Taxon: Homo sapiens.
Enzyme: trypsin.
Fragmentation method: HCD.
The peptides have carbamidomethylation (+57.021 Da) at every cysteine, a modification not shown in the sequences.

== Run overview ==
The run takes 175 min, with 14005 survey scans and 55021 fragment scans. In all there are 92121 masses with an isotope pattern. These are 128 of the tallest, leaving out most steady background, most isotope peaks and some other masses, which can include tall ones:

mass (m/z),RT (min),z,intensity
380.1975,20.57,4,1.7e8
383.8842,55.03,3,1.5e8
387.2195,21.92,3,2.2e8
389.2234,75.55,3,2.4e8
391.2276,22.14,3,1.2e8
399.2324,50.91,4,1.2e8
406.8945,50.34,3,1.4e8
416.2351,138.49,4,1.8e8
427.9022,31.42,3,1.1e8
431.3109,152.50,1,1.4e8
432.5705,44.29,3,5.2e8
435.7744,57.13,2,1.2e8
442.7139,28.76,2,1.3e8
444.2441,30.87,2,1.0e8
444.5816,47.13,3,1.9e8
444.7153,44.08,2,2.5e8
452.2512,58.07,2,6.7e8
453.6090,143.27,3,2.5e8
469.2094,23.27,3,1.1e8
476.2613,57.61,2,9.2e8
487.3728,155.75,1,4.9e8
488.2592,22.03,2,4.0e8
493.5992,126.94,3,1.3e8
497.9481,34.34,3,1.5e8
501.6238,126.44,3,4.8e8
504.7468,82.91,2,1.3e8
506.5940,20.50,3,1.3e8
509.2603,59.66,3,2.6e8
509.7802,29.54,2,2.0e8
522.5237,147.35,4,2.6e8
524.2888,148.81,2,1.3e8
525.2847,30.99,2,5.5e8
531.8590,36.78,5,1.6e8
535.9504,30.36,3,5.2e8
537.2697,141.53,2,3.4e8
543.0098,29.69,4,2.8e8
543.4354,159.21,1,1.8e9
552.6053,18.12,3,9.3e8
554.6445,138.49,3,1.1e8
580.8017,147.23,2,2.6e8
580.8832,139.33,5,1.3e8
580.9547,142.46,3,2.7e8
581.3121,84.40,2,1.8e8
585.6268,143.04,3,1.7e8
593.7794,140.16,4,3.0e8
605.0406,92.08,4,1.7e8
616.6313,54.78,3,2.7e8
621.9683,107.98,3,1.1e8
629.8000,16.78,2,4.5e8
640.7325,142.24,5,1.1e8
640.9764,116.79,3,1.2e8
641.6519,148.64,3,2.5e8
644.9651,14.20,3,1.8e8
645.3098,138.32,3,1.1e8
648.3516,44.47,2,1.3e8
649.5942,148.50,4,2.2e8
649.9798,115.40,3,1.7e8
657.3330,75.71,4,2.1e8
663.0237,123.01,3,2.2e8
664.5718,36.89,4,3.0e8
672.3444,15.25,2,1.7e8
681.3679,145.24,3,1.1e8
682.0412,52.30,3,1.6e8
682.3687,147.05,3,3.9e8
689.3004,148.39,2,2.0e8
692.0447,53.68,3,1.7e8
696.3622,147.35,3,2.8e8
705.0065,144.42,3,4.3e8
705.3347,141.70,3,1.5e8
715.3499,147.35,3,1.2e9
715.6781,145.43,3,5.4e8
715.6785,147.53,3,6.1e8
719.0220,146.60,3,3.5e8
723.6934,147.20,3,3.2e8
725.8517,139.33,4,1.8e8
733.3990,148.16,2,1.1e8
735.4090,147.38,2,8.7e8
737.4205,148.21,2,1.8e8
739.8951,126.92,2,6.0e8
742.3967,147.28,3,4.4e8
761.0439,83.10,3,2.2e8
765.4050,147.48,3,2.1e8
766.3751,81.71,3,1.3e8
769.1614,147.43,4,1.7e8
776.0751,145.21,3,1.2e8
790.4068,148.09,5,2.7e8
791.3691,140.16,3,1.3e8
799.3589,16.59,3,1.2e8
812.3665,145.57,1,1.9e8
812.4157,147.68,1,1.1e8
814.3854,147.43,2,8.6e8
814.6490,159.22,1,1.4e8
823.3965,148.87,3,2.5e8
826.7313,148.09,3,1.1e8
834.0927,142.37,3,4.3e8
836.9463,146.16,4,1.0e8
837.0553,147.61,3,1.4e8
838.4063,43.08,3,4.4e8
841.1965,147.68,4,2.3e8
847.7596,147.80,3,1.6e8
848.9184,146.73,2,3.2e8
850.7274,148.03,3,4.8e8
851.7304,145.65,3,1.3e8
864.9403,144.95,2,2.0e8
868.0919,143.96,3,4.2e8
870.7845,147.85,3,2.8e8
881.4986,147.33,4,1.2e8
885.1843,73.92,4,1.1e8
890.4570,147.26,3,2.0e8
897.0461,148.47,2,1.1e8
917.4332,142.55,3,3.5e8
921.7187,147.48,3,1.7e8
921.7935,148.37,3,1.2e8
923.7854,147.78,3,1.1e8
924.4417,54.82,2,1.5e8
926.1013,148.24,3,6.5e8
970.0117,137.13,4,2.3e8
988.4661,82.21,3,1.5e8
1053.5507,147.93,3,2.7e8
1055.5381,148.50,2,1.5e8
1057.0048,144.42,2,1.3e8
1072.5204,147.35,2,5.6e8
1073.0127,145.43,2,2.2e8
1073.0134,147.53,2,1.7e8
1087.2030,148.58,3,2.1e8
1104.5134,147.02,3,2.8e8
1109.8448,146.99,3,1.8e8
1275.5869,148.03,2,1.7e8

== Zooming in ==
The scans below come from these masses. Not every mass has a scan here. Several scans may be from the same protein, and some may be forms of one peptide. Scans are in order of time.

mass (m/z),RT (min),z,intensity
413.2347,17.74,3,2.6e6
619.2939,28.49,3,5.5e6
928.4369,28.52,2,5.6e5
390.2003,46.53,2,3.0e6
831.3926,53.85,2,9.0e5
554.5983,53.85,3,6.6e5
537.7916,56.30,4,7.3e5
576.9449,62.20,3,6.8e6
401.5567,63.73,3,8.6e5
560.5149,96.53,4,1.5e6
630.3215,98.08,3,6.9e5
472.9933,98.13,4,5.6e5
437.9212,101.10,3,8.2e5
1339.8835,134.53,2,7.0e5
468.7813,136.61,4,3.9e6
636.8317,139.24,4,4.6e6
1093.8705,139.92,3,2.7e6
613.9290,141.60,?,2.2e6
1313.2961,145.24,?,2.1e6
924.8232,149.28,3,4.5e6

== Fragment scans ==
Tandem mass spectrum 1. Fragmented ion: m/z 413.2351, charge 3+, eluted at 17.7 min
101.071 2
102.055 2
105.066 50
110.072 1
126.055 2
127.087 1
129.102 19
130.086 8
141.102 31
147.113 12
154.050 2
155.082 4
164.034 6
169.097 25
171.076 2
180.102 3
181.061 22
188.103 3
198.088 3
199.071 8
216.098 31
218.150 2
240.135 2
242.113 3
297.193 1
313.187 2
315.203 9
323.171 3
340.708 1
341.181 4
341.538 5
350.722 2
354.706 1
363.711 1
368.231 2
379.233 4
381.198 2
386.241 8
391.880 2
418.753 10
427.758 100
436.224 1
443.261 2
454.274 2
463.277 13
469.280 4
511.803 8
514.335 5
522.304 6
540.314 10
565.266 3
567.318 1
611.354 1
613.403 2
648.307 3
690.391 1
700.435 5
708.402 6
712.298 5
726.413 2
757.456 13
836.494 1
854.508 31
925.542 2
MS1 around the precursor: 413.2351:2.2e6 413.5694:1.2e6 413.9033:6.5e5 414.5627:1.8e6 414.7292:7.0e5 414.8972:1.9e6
Suggested sequence: SQPAPGSVKAPAK
Match confidence: high
Could also be: n/a
From: 1-phosphatidylinositol 4,5-bisphosphate phosphodiesterase beta-1 (PLCB1, Q9NQ66)
Ion assignments:
* 147.113 = y1
* 218.150 = y2
* 315.203 = y3
* 386.241 = y4
* 514.335 = y5
* 613.403 = y6
* 700.435 = y7
* 350.722 = y7^2
* 757.456 = y8
* 379.233 = y8^2
* 854.508 = y9
* 427.758 = y9^2
* 925.542 = y10
* 463.277 = y10^2
* 511.803 = y11^2
* 341.538 = y11^3
* 216.098 = b2
* 129.102 = y1-H2O
* 130.086 = y1-NH3
* 297.193 = y3-H2O
* 368.231 = y4-H2O
* 836.494 = y9-H2O
* 418.753 = y9-H2O^2
* 454.274 = y10-H2O^2
* 567.318 = y12-NH3^2
* 198.088 = b2-H2O
* 199.071 = b2-NH3
* 188.103 = a2
* 127.087 = int. PG-CO
* 141.102 = int. PA-CO
* 155.082 = int. PG
* 169.097 = int. PA
* 240.135 = int. APA
* 242.113 = int. PGS
* 323.171 = int. PAPG
* 341.181 = int. PGSV
* 469.280 = int. PGSVK
* 540.314 = int. PGSVKA
* 101.071 = imm. Q

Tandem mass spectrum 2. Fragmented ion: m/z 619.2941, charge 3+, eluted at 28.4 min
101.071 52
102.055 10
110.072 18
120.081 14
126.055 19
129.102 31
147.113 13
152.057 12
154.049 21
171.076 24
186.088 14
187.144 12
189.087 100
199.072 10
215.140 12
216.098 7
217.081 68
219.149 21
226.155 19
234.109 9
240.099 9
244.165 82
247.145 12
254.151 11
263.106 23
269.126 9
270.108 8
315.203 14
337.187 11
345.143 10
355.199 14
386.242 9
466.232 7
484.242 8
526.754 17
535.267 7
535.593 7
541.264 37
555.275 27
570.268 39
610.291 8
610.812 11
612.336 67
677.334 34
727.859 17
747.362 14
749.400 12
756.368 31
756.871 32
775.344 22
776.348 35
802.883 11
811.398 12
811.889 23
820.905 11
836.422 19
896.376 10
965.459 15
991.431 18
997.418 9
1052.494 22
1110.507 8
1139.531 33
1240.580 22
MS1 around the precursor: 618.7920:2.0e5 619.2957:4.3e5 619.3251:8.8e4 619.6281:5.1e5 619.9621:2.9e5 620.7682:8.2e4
Suggested sequence: SEQGTLTSSESHPEAAPK
Match confidence: high
Could also be: n/a
From: Disks large-associated protein 4 (DLGAP4, Q9Y2H0)
Ion assignments:
* 147.113 = y1
* 244.165 = y2
* 315.203 = y3
* 386.242 = y4
* 612.336 = y6
* 749.400 = y7
* 836.422 = y8
* 965.459 = y9
* 1052.494 = y10
* 526.754 = y10^2
* 1139.531 = y11
* 570.268 = y11^2
* 1240.580 = y12
* 677.334 = y13^2
* 727.859 = y14^2
* 756.368 = y15^2
* 217.081 = b2
* 345.143 = b3
* 129.102 = y1-H2O
* 226.155 = y2-H2O
* 747.362 = y15-H2O^2
* 811.398 = y16-H2O^2
* 811.889 = y16-NH3^2
* 199.072 = b2-H2O
* 189.087 = a2
* 186.088 = int. QG
* 187.144 = int. TL-CO
* 215.140 = int. TL
* 466.232 = int. PEAAP
* 101.071 = imm. Q
* 102.055 = imm. E
* 110.072 = imm. H
* 756.871 = y15^2+i

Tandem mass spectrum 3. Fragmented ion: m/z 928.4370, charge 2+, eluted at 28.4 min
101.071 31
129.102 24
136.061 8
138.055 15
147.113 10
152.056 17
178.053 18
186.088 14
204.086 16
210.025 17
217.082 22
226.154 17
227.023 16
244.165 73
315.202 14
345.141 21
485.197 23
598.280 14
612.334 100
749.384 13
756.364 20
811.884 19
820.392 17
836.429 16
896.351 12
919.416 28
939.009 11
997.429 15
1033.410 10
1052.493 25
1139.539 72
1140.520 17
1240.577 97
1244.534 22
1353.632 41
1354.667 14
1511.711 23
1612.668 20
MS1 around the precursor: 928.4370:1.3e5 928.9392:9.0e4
Same neutral mass as scan 2, at another charge and at about the same time. The peaks in common include scan 2's y3, y6, y7, y8, y10, y11, y12 and y15^2.
Suggested sequence: SEQGTLTSSESHPEAAPK
Match confidence: high
Could also be: n/a
From: Disks large-associated protein 4 (DLGAP4, Q9Y2H0)
Ion assignments:
* 147.113 = y1
* 244.165 = y2
* 315.202 = y3
* 612.334 = y6
* 749.384 = y7
* 836.429 = y8
* 1052.493 = y10
* 1139.539 = y11
* 1240.577 = y12
* 1511.711 = y15
* 756.364 = y15^2
* 820.392 = y16^2
* 217.082 = b2
* 345.141 = b3
* 1244.534 = b12
* 129.102 = y1-H2O
* 226.154 = y2-H2O
* 811.884 = y16-NH3^2
* 485.197 = b5-H2O
* 598.280 = b6-H2O
* 919.416 = parent-H2O^2
* 186.088 = int. QG
* 101.071 = imm. Q

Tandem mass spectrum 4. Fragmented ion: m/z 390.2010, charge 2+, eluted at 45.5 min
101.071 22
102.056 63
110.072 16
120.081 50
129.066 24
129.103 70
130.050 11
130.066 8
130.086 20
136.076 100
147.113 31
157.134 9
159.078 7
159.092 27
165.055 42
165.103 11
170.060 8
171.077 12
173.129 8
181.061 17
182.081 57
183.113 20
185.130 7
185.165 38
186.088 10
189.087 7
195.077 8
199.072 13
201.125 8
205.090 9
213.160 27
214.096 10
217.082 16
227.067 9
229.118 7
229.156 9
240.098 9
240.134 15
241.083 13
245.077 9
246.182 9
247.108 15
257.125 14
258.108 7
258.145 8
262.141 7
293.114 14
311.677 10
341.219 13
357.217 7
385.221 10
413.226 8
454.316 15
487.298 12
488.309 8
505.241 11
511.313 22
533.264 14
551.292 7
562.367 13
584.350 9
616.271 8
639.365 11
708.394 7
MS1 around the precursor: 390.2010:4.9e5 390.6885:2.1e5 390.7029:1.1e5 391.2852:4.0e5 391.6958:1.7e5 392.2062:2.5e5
Suggested sequence: TGVVEM[Oxidation]K
Match confidence: low
Could also be: n/a
From: Nuclear factor interleukin-3-regulated protein (NFIL3, Q16649), if the peptide is right
Ion assignments:
* 147.113 = y1
* 159.078 = b2
* 258.145 = b3
* 357.217 = b4
* 129.103 = y1-H2O
* 130.086 = y1-NH3
* 505.241 = y4-NH3
* 240.134 = b3-H2O
* 102.056 = imm. E

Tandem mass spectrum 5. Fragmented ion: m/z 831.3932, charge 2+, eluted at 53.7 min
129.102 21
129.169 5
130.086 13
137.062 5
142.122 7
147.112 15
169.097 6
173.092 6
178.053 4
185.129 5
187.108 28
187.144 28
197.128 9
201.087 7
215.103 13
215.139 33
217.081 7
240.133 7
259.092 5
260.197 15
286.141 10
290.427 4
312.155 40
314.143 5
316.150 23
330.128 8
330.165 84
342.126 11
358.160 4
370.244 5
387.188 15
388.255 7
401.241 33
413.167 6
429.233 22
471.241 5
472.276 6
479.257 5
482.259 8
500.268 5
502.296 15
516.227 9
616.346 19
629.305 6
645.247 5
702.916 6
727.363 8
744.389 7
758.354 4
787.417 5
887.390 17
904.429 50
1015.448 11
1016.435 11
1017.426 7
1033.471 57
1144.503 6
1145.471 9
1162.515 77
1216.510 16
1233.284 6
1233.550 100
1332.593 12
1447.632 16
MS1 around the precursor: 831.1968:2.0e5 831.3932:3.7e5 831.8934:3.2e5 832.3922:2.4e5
Suggested sequence: LTDVAEECQNNQLK
Match confidence: high
Could also be: n/a
From: 1-phosphatidylinositol 4,5-bisphosphate phosphodiesterase beta-1 (PLCB1, Q9NQ66)
Ion assignments:
* 147.112 = y1
* 260.197 = y2
* 388.255 = y3
* 502.296 = y4
* 616.346 = y5
* 904.429 = y7
* 1033.471 = y8
* 1162.515 = y9
* 1233.550 = y10
* 1447.632 = y12
* 215.139 = b2
* 330.165 = b3
* 429.233 = b4
* 500.268 = b5
* 758.354 = b7
* 129.102 = y1-H2O
* 130.086 = y1-NH3
* 370.244 = y3-H2O
* 1016.435 = y8-NH3
* 1144.503 = y9-H2O
* 197.128 = b2-H2O
* 312.155 = b3-H2O
* 482.259 = b5-H2O
* 187.144 = a2
* 401.241 = a4
* 472.276 = a5
* 173.092 = int. AE-CO
* 187.108 = int. DV-CO
* 201.087 = int. AE
* 215.103 = int. DV
* 217.081 = int. TD
* 259.092 = int. EE
* 286.141 = int. DVA
* 316.150 = int. TDV
* 330.128 = int. AEE
* 387.188 = int. TDVA

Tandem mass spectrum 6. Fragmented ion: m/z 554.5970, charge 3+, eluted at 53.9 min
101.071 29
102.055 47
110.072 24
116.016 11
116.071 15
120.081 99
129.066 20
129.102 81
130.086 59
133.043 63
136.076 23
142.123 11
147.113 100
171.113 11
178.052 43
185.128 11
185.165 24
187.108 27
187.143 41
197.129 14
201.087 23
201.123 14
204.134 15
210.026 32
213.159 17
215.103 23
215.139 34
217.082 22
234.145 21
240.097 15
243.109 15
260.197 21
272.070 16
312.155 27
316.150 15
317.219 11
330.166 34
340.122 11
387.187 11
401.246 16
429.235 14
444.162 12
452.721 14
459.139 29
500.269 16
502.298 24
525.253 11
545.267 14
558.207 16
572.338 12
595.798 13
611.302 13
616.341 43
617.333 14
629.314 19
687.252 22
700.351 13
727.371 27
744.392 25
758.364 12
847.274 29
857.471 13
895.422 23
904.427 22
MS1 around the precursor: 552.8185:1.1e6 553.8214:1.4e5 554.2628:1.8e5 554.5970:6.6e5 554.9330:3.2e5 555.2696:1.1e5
The same neutral mass as scan 5, in a different charge state and at about the same time. The peaks in common include that scan's b4, b5, b7, y1, y2, y4, y5 and y7.
Suggested sequence: LTDVAEECQNNQLK
Match confidence: high
Could also be: n/a
From: 1-phosphatidylinositol 4,5-bisphosphate phosphodiesterase beta-1 (PLCB1, Q9NQ66)
Ion assignments:
* 147.113 = y1
* 260.197 = y2
* 502.298 = y4
* 616.341 = y5
* 744.392 = y6
* 904.427 = y7
* 452.721 = y7^2
* 215.139 = b2
* 330.166 = b3
* 429.235 = b4
* 500.269 = b5
* 629.314 = b6
* 758.364 = b7
* 129.102 = y1-H2O
* 130.086 = y1-NH3
* 727.371 = y6-NH3
* 197.129 = b2-H2O
* 312.155 = b3-H2O
* 611.302 = b6-H2O
* 187.143 = a2
* 316.150 = int. TDV
* 387.187 = int. TDVA
* 101.071 = imm. Q
* 102.055 = imm. E
* 133.043 = imm. C(cam)

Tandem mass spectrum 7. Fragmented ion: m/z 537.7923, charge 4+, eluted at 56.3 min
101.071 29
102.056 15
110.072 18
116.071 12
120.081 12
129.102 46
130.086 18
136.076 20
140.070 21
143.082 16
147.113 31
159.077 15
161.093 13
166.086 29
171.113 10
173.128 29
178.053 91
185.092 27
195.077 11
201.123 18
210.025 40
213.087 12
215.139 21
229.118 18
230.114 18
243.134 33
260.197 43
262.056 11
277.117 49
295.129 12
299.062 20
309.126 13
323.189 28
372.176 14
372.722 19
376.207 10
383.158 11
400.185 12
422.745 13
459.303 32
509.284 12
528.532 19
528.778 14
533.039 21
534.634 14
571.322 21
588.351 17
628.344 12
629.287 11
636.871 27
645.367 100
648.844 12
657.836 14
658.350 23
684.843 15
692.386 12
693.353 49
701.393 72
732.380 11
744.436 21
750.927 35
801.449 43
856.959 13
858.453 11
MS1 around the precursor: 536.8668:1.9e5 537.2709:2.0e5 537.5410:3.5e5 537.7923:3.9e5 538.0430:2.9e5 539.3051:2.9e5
Suggested sequence: QTSTQTVETRTVAVGEGRVK isolated at M+1
Match confidence: high
Could also be: n/a
From: KN motif and ankyrin repeat domain-containing protein 1 (KANK1, Q14678)
Ion assignments:
* 147.113 = y1
* 459.303 = y4
* 588.351 = y5
* 645.367 = y6
* 323.189 = y6^2
* 744.436 = y7
* 372.722 = y7^2
* 636.871 = y12^2
* 701.393 = y13^2
* 750.927 = y14^2
* 801.449 = y15^2
* 534.634 = y15^3
* 230.114 = b2
* 129.102 = y1-H2O
* 130.086 = y1-NH3
* 571.322 = y5-NH3
* 628.344 = y6-NH3
* 692.386 = y13-H2O^2
* 856.959 = y16-NH3^2
* 213.087 = b2-NH3
* 400.185 = b4-H2O
* 629.287 = b6-H2O
* 657.836 = b12-H2O^2
* 693.353 = b13-H2O^2
* 101.071 = a1
* 533.039 = parent-H2O^4
* 171.113 = int. VA
* 173.128 = int. TV-CO
* 201.123 = int. TV
* 229.118 = int. VE
* 102.056 = imm. E

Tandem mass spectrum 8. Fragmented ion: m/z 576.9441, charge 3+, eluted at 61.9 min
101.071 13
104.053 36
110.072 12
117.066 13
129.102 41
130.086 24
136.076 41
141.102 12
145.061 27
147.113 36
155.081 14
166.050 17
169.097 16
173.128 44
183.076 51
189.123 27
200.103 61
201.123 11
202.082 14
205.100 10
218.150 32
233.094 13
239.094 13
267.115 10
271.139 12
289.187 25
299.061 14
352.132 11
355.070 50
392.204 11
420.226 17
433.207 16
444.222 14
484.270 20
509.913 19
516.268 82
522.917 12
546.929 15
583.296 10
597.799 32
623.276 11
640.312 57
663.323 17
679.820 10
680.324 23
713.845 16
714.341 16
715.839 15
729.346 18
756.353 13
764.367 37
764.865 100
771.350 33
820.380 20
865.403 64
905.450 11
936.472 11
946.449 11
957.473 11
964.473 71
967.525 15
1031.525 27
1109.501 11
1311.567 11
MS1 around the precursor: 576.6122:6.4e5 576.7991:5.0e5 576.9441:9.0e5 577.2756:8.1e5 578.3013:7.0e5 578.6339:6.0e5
Suggested sequence: no reliable match

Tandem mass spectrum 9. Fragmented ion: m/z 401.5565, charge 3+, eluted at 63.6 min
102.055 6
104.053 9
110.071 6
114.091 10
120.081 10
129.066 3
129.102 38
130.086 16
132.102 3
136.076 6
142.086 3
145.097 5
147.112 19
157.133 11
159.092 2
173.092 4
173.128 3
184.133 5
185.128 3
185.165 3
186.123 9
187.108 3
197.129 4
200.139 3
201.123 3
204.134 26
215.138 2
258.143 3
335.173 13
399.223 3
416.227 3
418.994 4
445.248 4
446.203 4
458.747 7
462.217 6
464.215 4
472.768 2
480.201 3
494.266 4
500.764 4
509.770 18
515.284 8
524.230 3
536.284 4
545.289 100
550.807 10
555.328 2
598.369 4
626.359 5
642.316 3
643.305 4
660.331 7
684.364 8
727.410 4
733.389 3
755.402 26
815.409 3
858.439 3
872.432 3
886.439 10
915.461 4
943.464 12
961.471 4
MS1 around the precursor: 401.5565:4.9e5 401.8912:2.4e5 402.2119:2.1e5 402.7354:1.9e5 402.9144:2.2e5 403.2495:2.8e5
Suggested sequence: IAERLGVEMGK
Match confidence: high
Could also be: n/a
From: Phosphoribosyl pyrophosphate synthase-associated protein 2 (PRPSAP2, O60256)
Ion assignments:
* 147.112 = y1
* 204.134 = y2
* 335.173 = y3
* 464.215 = y4
* 733.389 = y7
* 445.248 = y8^2
* 509.770 = y9^2
* 545.289 = y10^2
* 185.128 = b2
* 129.102 = y1-H2O
* 130.086 = y1-NH3
* 186.123 = y2-H2O
* 187.108 = y2-NH3
* 446.203 = y4-H2O
* 500.764 = y9-H2O^2
* 536.284 = y10-H2O^2
* 157.133 = a2
* 399.223 = int. LGVE
* 102.055 = imm. E
* 104.053 = imm. M

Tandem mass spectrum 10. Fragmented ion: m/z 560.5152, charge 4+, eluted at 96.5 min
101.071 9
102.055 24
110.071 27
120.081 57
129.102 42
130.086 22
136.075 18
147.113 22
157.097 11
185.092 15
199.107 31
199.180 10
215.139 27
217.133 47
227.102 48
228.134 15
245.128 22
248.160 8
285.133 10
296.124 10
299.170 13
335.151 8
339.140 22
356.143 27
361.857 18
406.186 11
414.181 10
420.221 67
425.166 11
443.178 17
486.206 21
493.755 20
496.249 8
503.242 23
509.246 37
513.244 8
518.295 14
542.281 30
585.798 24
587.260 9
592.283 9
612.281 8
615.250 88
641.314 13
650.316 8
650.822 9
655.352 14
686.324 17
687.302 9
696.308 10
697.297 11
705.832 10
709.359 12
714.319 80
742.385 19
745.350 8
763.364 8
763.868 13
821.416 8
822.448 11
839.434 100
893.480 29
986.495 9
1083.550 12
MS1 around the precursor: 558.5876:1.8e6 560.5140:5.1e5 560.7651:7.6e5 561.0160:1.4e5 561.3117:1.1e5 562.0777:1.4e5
Suggested sequence: NSHFEVPEESPFPSHAQATK
Match confidence: high
Could also be: n/a
From: Disks large-associated protein 4 (DLGAP4, Q9Y2H0)
Ion assignments:
* 147.113 = y1
* 248.160 = y2
* 518.295 = y5
* 655.352 = y6
* 742.385 = y7
* 839.434 = y8
* 420.221 = y8^2
* 986.495 = y9
* 493.755 = y9^2
* 1083.550 = y10
* 542.281 = y10^2
* 361.857 = y10^3
* 585.798 = y11^2
* 650.316 = y12^2
* 763.364 = y14^2
* 509.246 = y14^3
* 339.140 = b3
* 486.206 = b4
* 615.250 = b5
* 714.319 = b6
* 406.186 = b7^2
* 129.102 = y1-H2O
* 130.086 = y1-NH3
* 821.416 = y8-H2O
* 641.314 = y12-H2O^2
* 705.832 = y13-H2O^2
* 696.308 = b6-H2O
* 697.297 = b6-NH3
* 686.324 = a6
* 157.097 = int. SP-CO
* 185.092 = int. SP
* 199.107 = int. PE-CO
* 217.133 = int. PF-CO
* 227.102 = int. PE
* 245.128 = int. PF
* 285.133 = int. HF
* 356.143 = int. PEE
* 443.178 = int. PEES
* 513.244 = int. HFEV
* 592.283 = int. PSHAQA
* 101.071 = imm. Q
* 102.055 = imm. E
* 110.071 = imm. H
* 120.081 = imm. F
* 650.822 = y12^2+i
* 763.868 = y14^2+i

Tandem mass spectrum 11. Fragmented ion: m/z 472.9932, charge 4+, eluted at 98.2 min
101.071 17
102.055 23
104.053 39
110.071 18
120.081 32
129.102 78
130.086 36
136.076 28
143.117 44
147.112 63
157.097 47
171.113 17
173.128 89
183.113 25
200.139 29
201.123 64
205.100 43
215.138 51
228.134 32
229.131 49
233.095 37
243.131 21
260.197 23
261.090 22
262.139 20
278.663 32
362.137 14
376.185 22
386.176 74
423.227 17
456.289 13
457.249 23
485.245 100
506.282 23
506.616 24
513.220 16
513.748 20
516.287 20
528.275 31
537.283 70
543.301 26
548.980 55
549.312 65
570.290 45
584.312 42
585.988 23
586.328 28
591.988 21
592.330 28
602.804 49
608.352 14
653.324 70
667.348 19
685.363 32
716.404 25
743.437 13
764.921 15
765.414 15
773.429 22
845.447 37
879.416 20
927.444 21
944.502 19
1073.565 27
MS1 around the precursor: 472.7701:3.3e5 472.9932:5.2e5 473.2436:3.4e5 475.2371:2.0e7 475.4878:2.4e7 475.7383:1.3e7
Suggested sequence: DNRVVTMEVEARNLDK
Match confidence: high
Could also be: n/a
From: Copine-1 (CPNE1, Q99829)
Ion assignments:
* 147.112 = y1
* 262.139 = y2
* 716.404 = y6
* 845.447 = y7
* 423.227 = y7^2
* 944.502 = y8
* 1073.565 = y9
* 537.283 = y9^2
* 602.804 = y10^2
* 653.324 = y11^2
* 591.988 = y15^3
* 386.176 = b3
* 485.245 = b4
* 243.131 = b4^2
* 584.312 = b5
* 685.363 = b6
* 129.102 = y1-H2O
* 130.086 = y1-NH3
* 528.275 = y9-H2O^2
* 667.348 = b6-H2O
* 927.444 = b8-H2O
* 513.748 = b9-H2O^2
* 457.249 = a4
* 362.137 = int. TME
* 456.289 = int. RVVT
* 102.055 = imm. E
* 104.053 = imm. M

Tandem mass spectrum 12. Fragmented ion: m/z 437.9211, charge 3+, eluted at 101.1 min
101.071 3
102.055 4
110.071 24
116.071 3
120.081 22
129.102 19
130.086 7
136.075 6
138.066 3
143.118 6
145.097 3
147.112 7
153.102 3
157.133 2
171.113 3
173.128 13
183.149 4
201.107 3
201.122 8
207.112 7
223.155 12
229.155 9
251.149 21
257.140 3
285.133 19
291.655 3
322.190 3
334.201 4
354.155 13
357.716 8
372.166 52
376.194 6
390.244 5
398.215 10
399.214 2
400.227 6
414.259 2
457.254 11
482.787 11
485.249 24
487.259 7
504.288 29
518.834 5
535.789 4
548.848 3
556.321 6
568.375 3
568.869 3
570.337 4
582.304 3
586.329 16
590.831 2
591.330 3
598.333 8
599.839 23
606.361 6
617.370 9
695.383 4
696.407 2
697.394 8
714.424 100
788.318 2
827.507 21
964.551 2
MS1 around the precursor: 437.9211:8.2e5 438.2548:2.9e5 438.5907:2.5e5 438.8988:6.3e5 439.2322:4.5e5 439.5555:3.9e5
Suggested sequence: ISFHLPINSRK
Match confidence: high
Could also be: n/a
From: Transmembrane emp24 domain-containing protein 10 (TMED10, P49755)
Ion assignments:
* 147.112 = y1
* 390.244 = y3
* 504.288 = y4
* 617.370 = y5
* 714.424 = y6
* 357.716 = y6^2
* 827.507 = y7
* 414.259 = y7^2
* 482.787 = y8^2
* 556.321 = y9^2
* 599.839 = y10^2
* 400.227 = y10^3
* 201.122 = b2
* 485.249 = b4
* 598.333 = b5
* 695.383 = b6
* 129.102 = y1-H2O
* 130.086 = y1-NH3
* 487.259 = y4-NH3
* 696.407 = y6-H2O
* 697.394 = y6-NH3
* 590.831 = y10-H2O^2
* 173.128 = a2
* 457.254 = a4
* 570.337 = a5
* 223.155 = int. HL-CO
* 251.149 = int. HL
* 257.140 = int. FH-CO
* 285.133 = int. FH
* 354.155 = int. SFH-H2O
* 372.166 = int. SFH
* 398.215 = int. FHL
* 110.071 = imm. H
* 120.081 = imm. F
* 591.330 = y10-H2O^2+i

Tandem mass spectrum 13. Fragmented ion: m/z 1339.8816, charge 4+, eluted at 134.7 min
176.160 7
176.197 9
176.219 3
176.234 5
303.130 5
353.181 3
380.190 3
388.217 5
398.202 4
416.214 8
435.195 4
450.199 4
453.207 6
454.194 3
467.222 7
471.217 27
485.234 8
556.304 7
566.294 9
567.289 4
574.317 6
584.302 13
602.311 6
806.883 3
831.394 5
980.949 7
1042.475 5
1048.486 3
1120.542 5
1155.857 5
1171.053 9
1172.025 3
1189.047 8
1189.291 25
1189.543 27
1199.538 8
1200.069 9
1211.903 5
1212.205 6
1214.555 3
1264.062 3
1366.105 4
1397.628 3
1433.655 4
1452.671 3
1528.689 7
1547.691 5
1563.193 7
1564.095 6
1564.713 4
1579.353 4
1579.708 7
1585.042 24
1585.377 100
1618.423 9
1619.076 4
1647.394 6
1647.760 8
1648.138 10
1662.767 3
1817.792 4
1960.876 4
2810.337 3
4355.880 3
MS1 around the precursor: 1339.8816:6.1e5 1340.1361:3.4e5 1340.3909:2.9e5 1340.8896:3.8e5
Suggested sequence: no confident match

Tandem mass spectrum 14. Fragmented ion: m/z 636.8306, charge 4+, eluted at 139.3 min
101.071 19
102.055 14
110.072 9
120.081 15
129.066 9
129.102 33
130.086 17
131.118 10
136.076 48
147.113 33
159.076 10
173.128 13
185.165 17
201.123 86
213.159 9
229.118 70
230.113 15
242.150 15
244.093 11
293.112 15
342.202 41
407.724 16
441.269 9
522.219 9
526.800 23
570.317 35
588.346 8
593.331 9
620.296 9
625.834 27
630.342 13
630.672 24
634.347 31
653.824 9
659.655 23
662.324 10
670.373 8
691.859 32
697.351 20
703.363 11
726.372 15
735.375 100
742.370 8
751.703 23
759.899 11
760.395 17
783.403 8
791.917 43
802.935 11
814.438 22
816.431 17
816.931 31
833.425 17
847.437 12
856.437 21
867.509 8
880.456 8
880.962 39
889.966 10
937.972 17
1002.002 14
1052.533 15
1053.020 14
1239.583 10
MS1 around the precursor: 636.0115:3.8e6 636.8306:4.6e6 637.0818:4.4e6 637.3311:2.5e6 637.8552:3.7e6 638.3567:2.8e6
Suggested sequence: DLLVTGAYEISDQSGGAGGLRSHLK
Match confidence: high
Could also be: n/a
From: Transmembrane emp24 domain-containing protein 10 (TMED10, P49755)
Ion assignments:
* 147.113 = y1
* 867.509 = y8
* 526.800 = y11^2
* 570.317 = y12^2
* 634.347 = y13^2
* 691.859 = y14^2
* 735.375 = y15^2
* 791.917 = y16^2
* 856.437 = y17^2
* 937.972 = y18^2
* 1002.002 = y20^2
* 1052.533 = y21^2
* 229.118 = b2
* 342.202 = b3
* 441.269 = b4
* 670.373 = b7
* 129.102 = y1-H2O
* 130.086 = y1-NH3
* 625.834 = y13-NH3^2
* 726.372 = y15-H2O^2
* 783.403 = y16-NH3^2
* 847.437 = y17-H2O^2
* 201.123 = a2
* 129.066 = int. GA
* 159.076 = int. TG
* 185.165 = int. LV-CO
* 213.159 = int. LV
* 230.113 = int. TGA
* 244.093 = int. DQ
* 293.112 = int. YE
* 101.071 = imm. Q
* 102.055 = imm. E
* 110.072 = imm. H
* 136.076 = imm. Y

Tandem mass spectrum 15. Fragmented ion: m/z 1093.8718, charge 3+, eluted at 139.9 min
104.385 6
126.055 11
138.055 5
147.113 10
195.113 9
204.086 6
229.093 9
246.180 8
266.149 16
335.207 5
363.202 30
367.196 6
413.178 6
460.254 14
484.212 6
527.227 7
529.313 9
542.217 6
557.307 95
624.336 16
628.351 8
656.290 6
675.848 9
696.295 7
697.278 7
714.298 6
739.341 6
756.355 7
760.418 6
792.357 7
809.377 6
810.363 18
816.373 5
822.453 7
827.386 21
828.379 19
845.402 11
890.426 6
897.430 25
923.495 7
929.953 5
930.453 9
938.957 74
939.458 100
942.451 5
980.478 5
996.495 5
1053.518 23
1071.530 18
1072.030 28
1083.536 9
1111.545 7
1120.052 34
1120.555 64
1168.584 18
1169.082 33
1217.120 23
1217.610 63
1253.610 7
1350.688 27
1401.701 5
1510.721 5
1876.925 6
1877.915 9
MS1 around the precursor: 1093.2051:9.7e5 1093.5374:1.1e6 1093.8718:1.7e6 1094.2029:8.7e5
Suggested sequence: NNTTELTAPPPPPAPPATCPSLGVGTDTNYVK isolated at M+2
Match confidence: fairly high
Could also be: n/a
From: Disks large-associated protein 4 (DLGAP4, Q9Y2H0)
Ion assignments:
* 147.113 = y1
* 246.180 = y2
* 624.336 = y5
* 897.430 = y8
* 996.495 = y9
* 1053.518 = y10
* 1350.688 = y13
* 675.848 = y13^2
* 1510.721 = y14
* 890.426 = y17^2
* 1876.925 = y18
* 938.957 = y18^2
* 1071.530 = y21^2
* 1120.052 = y22^2
* 1168.584 = y23^2
* 1217.120 = y24^2
* 229.093 = b2
* 845.402 = b8
* 942.451 = b9
* 1401.701 = b14
* 929.953 = y18-H2O^2
* 930.453 = y18-NH3^2
* 1111.545 = y22-NH3^2
* 413.178 = b4-H2O
* 542.217 = b5-H2O
* 656.290 = b6-NH3
* 756.355 = b7-H2O
* 827.386 = b8-H2O
* 828.379 = b8-NH3
* 195.113 = int. PP
* 266.149 = int. APP
* 363.202 = int. APPP
* 367.196 = int. TAPP
* 460.254 = int. PPPPA
* 527.227 = int. PPATC
* 557.307 = int. PPPPPA
* 939.458 = y18^2+i
* 1072.030 = y21^2+i
* 1120.555 = y22^2+i
* 1169.082 = y23^2+i
* 1877.915 = y18+i

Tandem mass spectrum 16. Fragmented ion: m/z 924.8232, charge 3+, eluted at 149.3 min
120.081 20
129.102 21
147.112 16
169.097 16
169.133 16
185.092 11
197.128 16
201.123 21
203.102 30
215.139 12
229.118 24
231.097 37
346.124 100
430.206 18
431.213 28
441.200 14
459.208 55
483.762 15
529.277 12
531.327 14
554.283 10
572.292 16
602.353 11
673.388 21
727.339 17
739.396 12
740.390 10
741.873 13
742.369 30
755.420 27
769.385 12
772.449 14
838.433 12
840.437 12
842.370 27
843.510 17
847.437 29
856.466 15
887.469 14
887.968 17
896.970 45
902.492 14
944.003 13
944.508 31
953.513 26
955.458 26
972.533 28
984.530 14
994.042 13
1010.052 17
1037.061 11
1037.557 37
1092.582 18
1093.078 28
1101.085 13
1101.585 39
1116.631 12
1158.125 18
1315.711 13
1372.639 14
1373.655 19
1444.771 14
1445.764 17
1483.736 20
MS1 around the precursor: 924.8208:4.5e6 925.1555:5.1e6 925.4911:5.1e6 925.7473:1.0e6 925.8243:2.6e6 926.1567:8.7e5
Suggested sequence: TEDLIQSVLTEVEAQTIEELKQQK
Match confidence: high
Could also be: n/a
From: 1-phosphatidylinositol 4,5-bisphosphate phosphodiesterase beta-1 (PLCB1, Q9NQ66)
Ion assignments:
* 147.112 = y1
* 531.327 = y4
* 902.492 = y7
* 1116.631 = y9
* 1315.711 = y11
* 1444.771 = y12
* 887.469 = y15^2
* 944.003 = y16^2
* 1037.061 = y18^2
* 1101.085 = y19^2
* 231.097 = b2
* 346.124 = b3
* 459.208 = b4
* 572.292 = b5
* 129.102 = y1-H2O
* 984.530 = y17-H2O^2
* 1092.582 = y19-NH3^2
* 441.200 = b4-H2O
* 554.283 = b5-H2O
* 203.102 = a2
* 431.213 = a4
* 887.968 = y15^2+i
* 1093.078 = y19-NH3^2+i
* 1445.764 = y12+i

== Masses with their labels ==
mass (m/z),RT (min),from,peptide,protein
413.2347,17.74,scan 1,SQPAPGSVKAPAK,PLCB1
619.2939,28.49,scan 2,SEQGTLTSSESHPEAAPK,DLGAP4
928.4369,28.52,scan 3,SEQGTLTSSESHPEAAPK,DLGAP4
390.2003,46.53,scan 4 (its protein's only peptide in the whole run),TGVVEM[Oxidation]K (only a guess),"NFIL3, if the peptide is right (rests on one peptide)"
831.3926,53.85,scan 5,LTDVAEECQNNQLK,PLCB1
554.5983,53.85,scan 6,LTDVAEECQNNQLK,PLCB1
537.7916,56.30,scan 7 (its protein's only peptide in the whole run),QTSTQTVETRTVAVGEGRVK isolated at M+1,KANK1 (rests on one peptide)
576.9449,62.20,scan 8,unassigned,-
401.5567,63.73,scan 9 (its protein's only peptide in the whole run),IAERLGVEMGK,PRPSAP2 (rests on one peptide)
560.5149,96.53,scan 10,NSHFEVPEESPFPSHAQATK,DLGAP4
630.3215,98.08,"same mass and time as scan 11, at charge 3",DNRVVTMEVEARNLDK,CPNE1
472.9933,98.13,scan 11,DNRVVTMEVEARNLDK,CPNE1
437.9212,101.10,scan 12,ISFHLPINSRK,TMED10
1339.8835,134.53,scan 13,unassigned,-
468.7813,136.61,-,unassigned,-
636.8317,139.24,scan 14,DLLVTGAYEISDQSGGAGGLRSHLK,TMED10
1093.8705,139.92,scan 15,NNTTELTAPPPPPAPPATCPSLGVGTDTNYVK isolated at M+2,DLGAP4
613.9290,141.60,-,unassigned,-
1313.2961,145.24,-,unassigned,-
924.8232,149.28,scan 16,TEDLIQSVLTEVEAQTIEELKQQK,PLCB1

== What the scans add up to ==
- Scans 1, 5, 6 and 16: 3 peptides of 1-phosphatidylinositol 4,5-bisphosphate phosphodiesterase beta-1 (PLCB1, Q9NQ66). These scans cover residues 881-917 and 1042-1055 of its 1216 residues.
- Scans 2, 3, 10 and 15: 3 peptides of Disks large-associated protein 4 (DLGAP4, Q9Y2H0). These scans cover residues 77-96, 259-290 and 644-661 of its 992 residues.
- Scans 12 and 14: 2 peptides of Transmembrane emp24 domain-containing protein 10 (TMED10, P49755). These scans cover residues 32-42 and 51-75 of its 219 residues.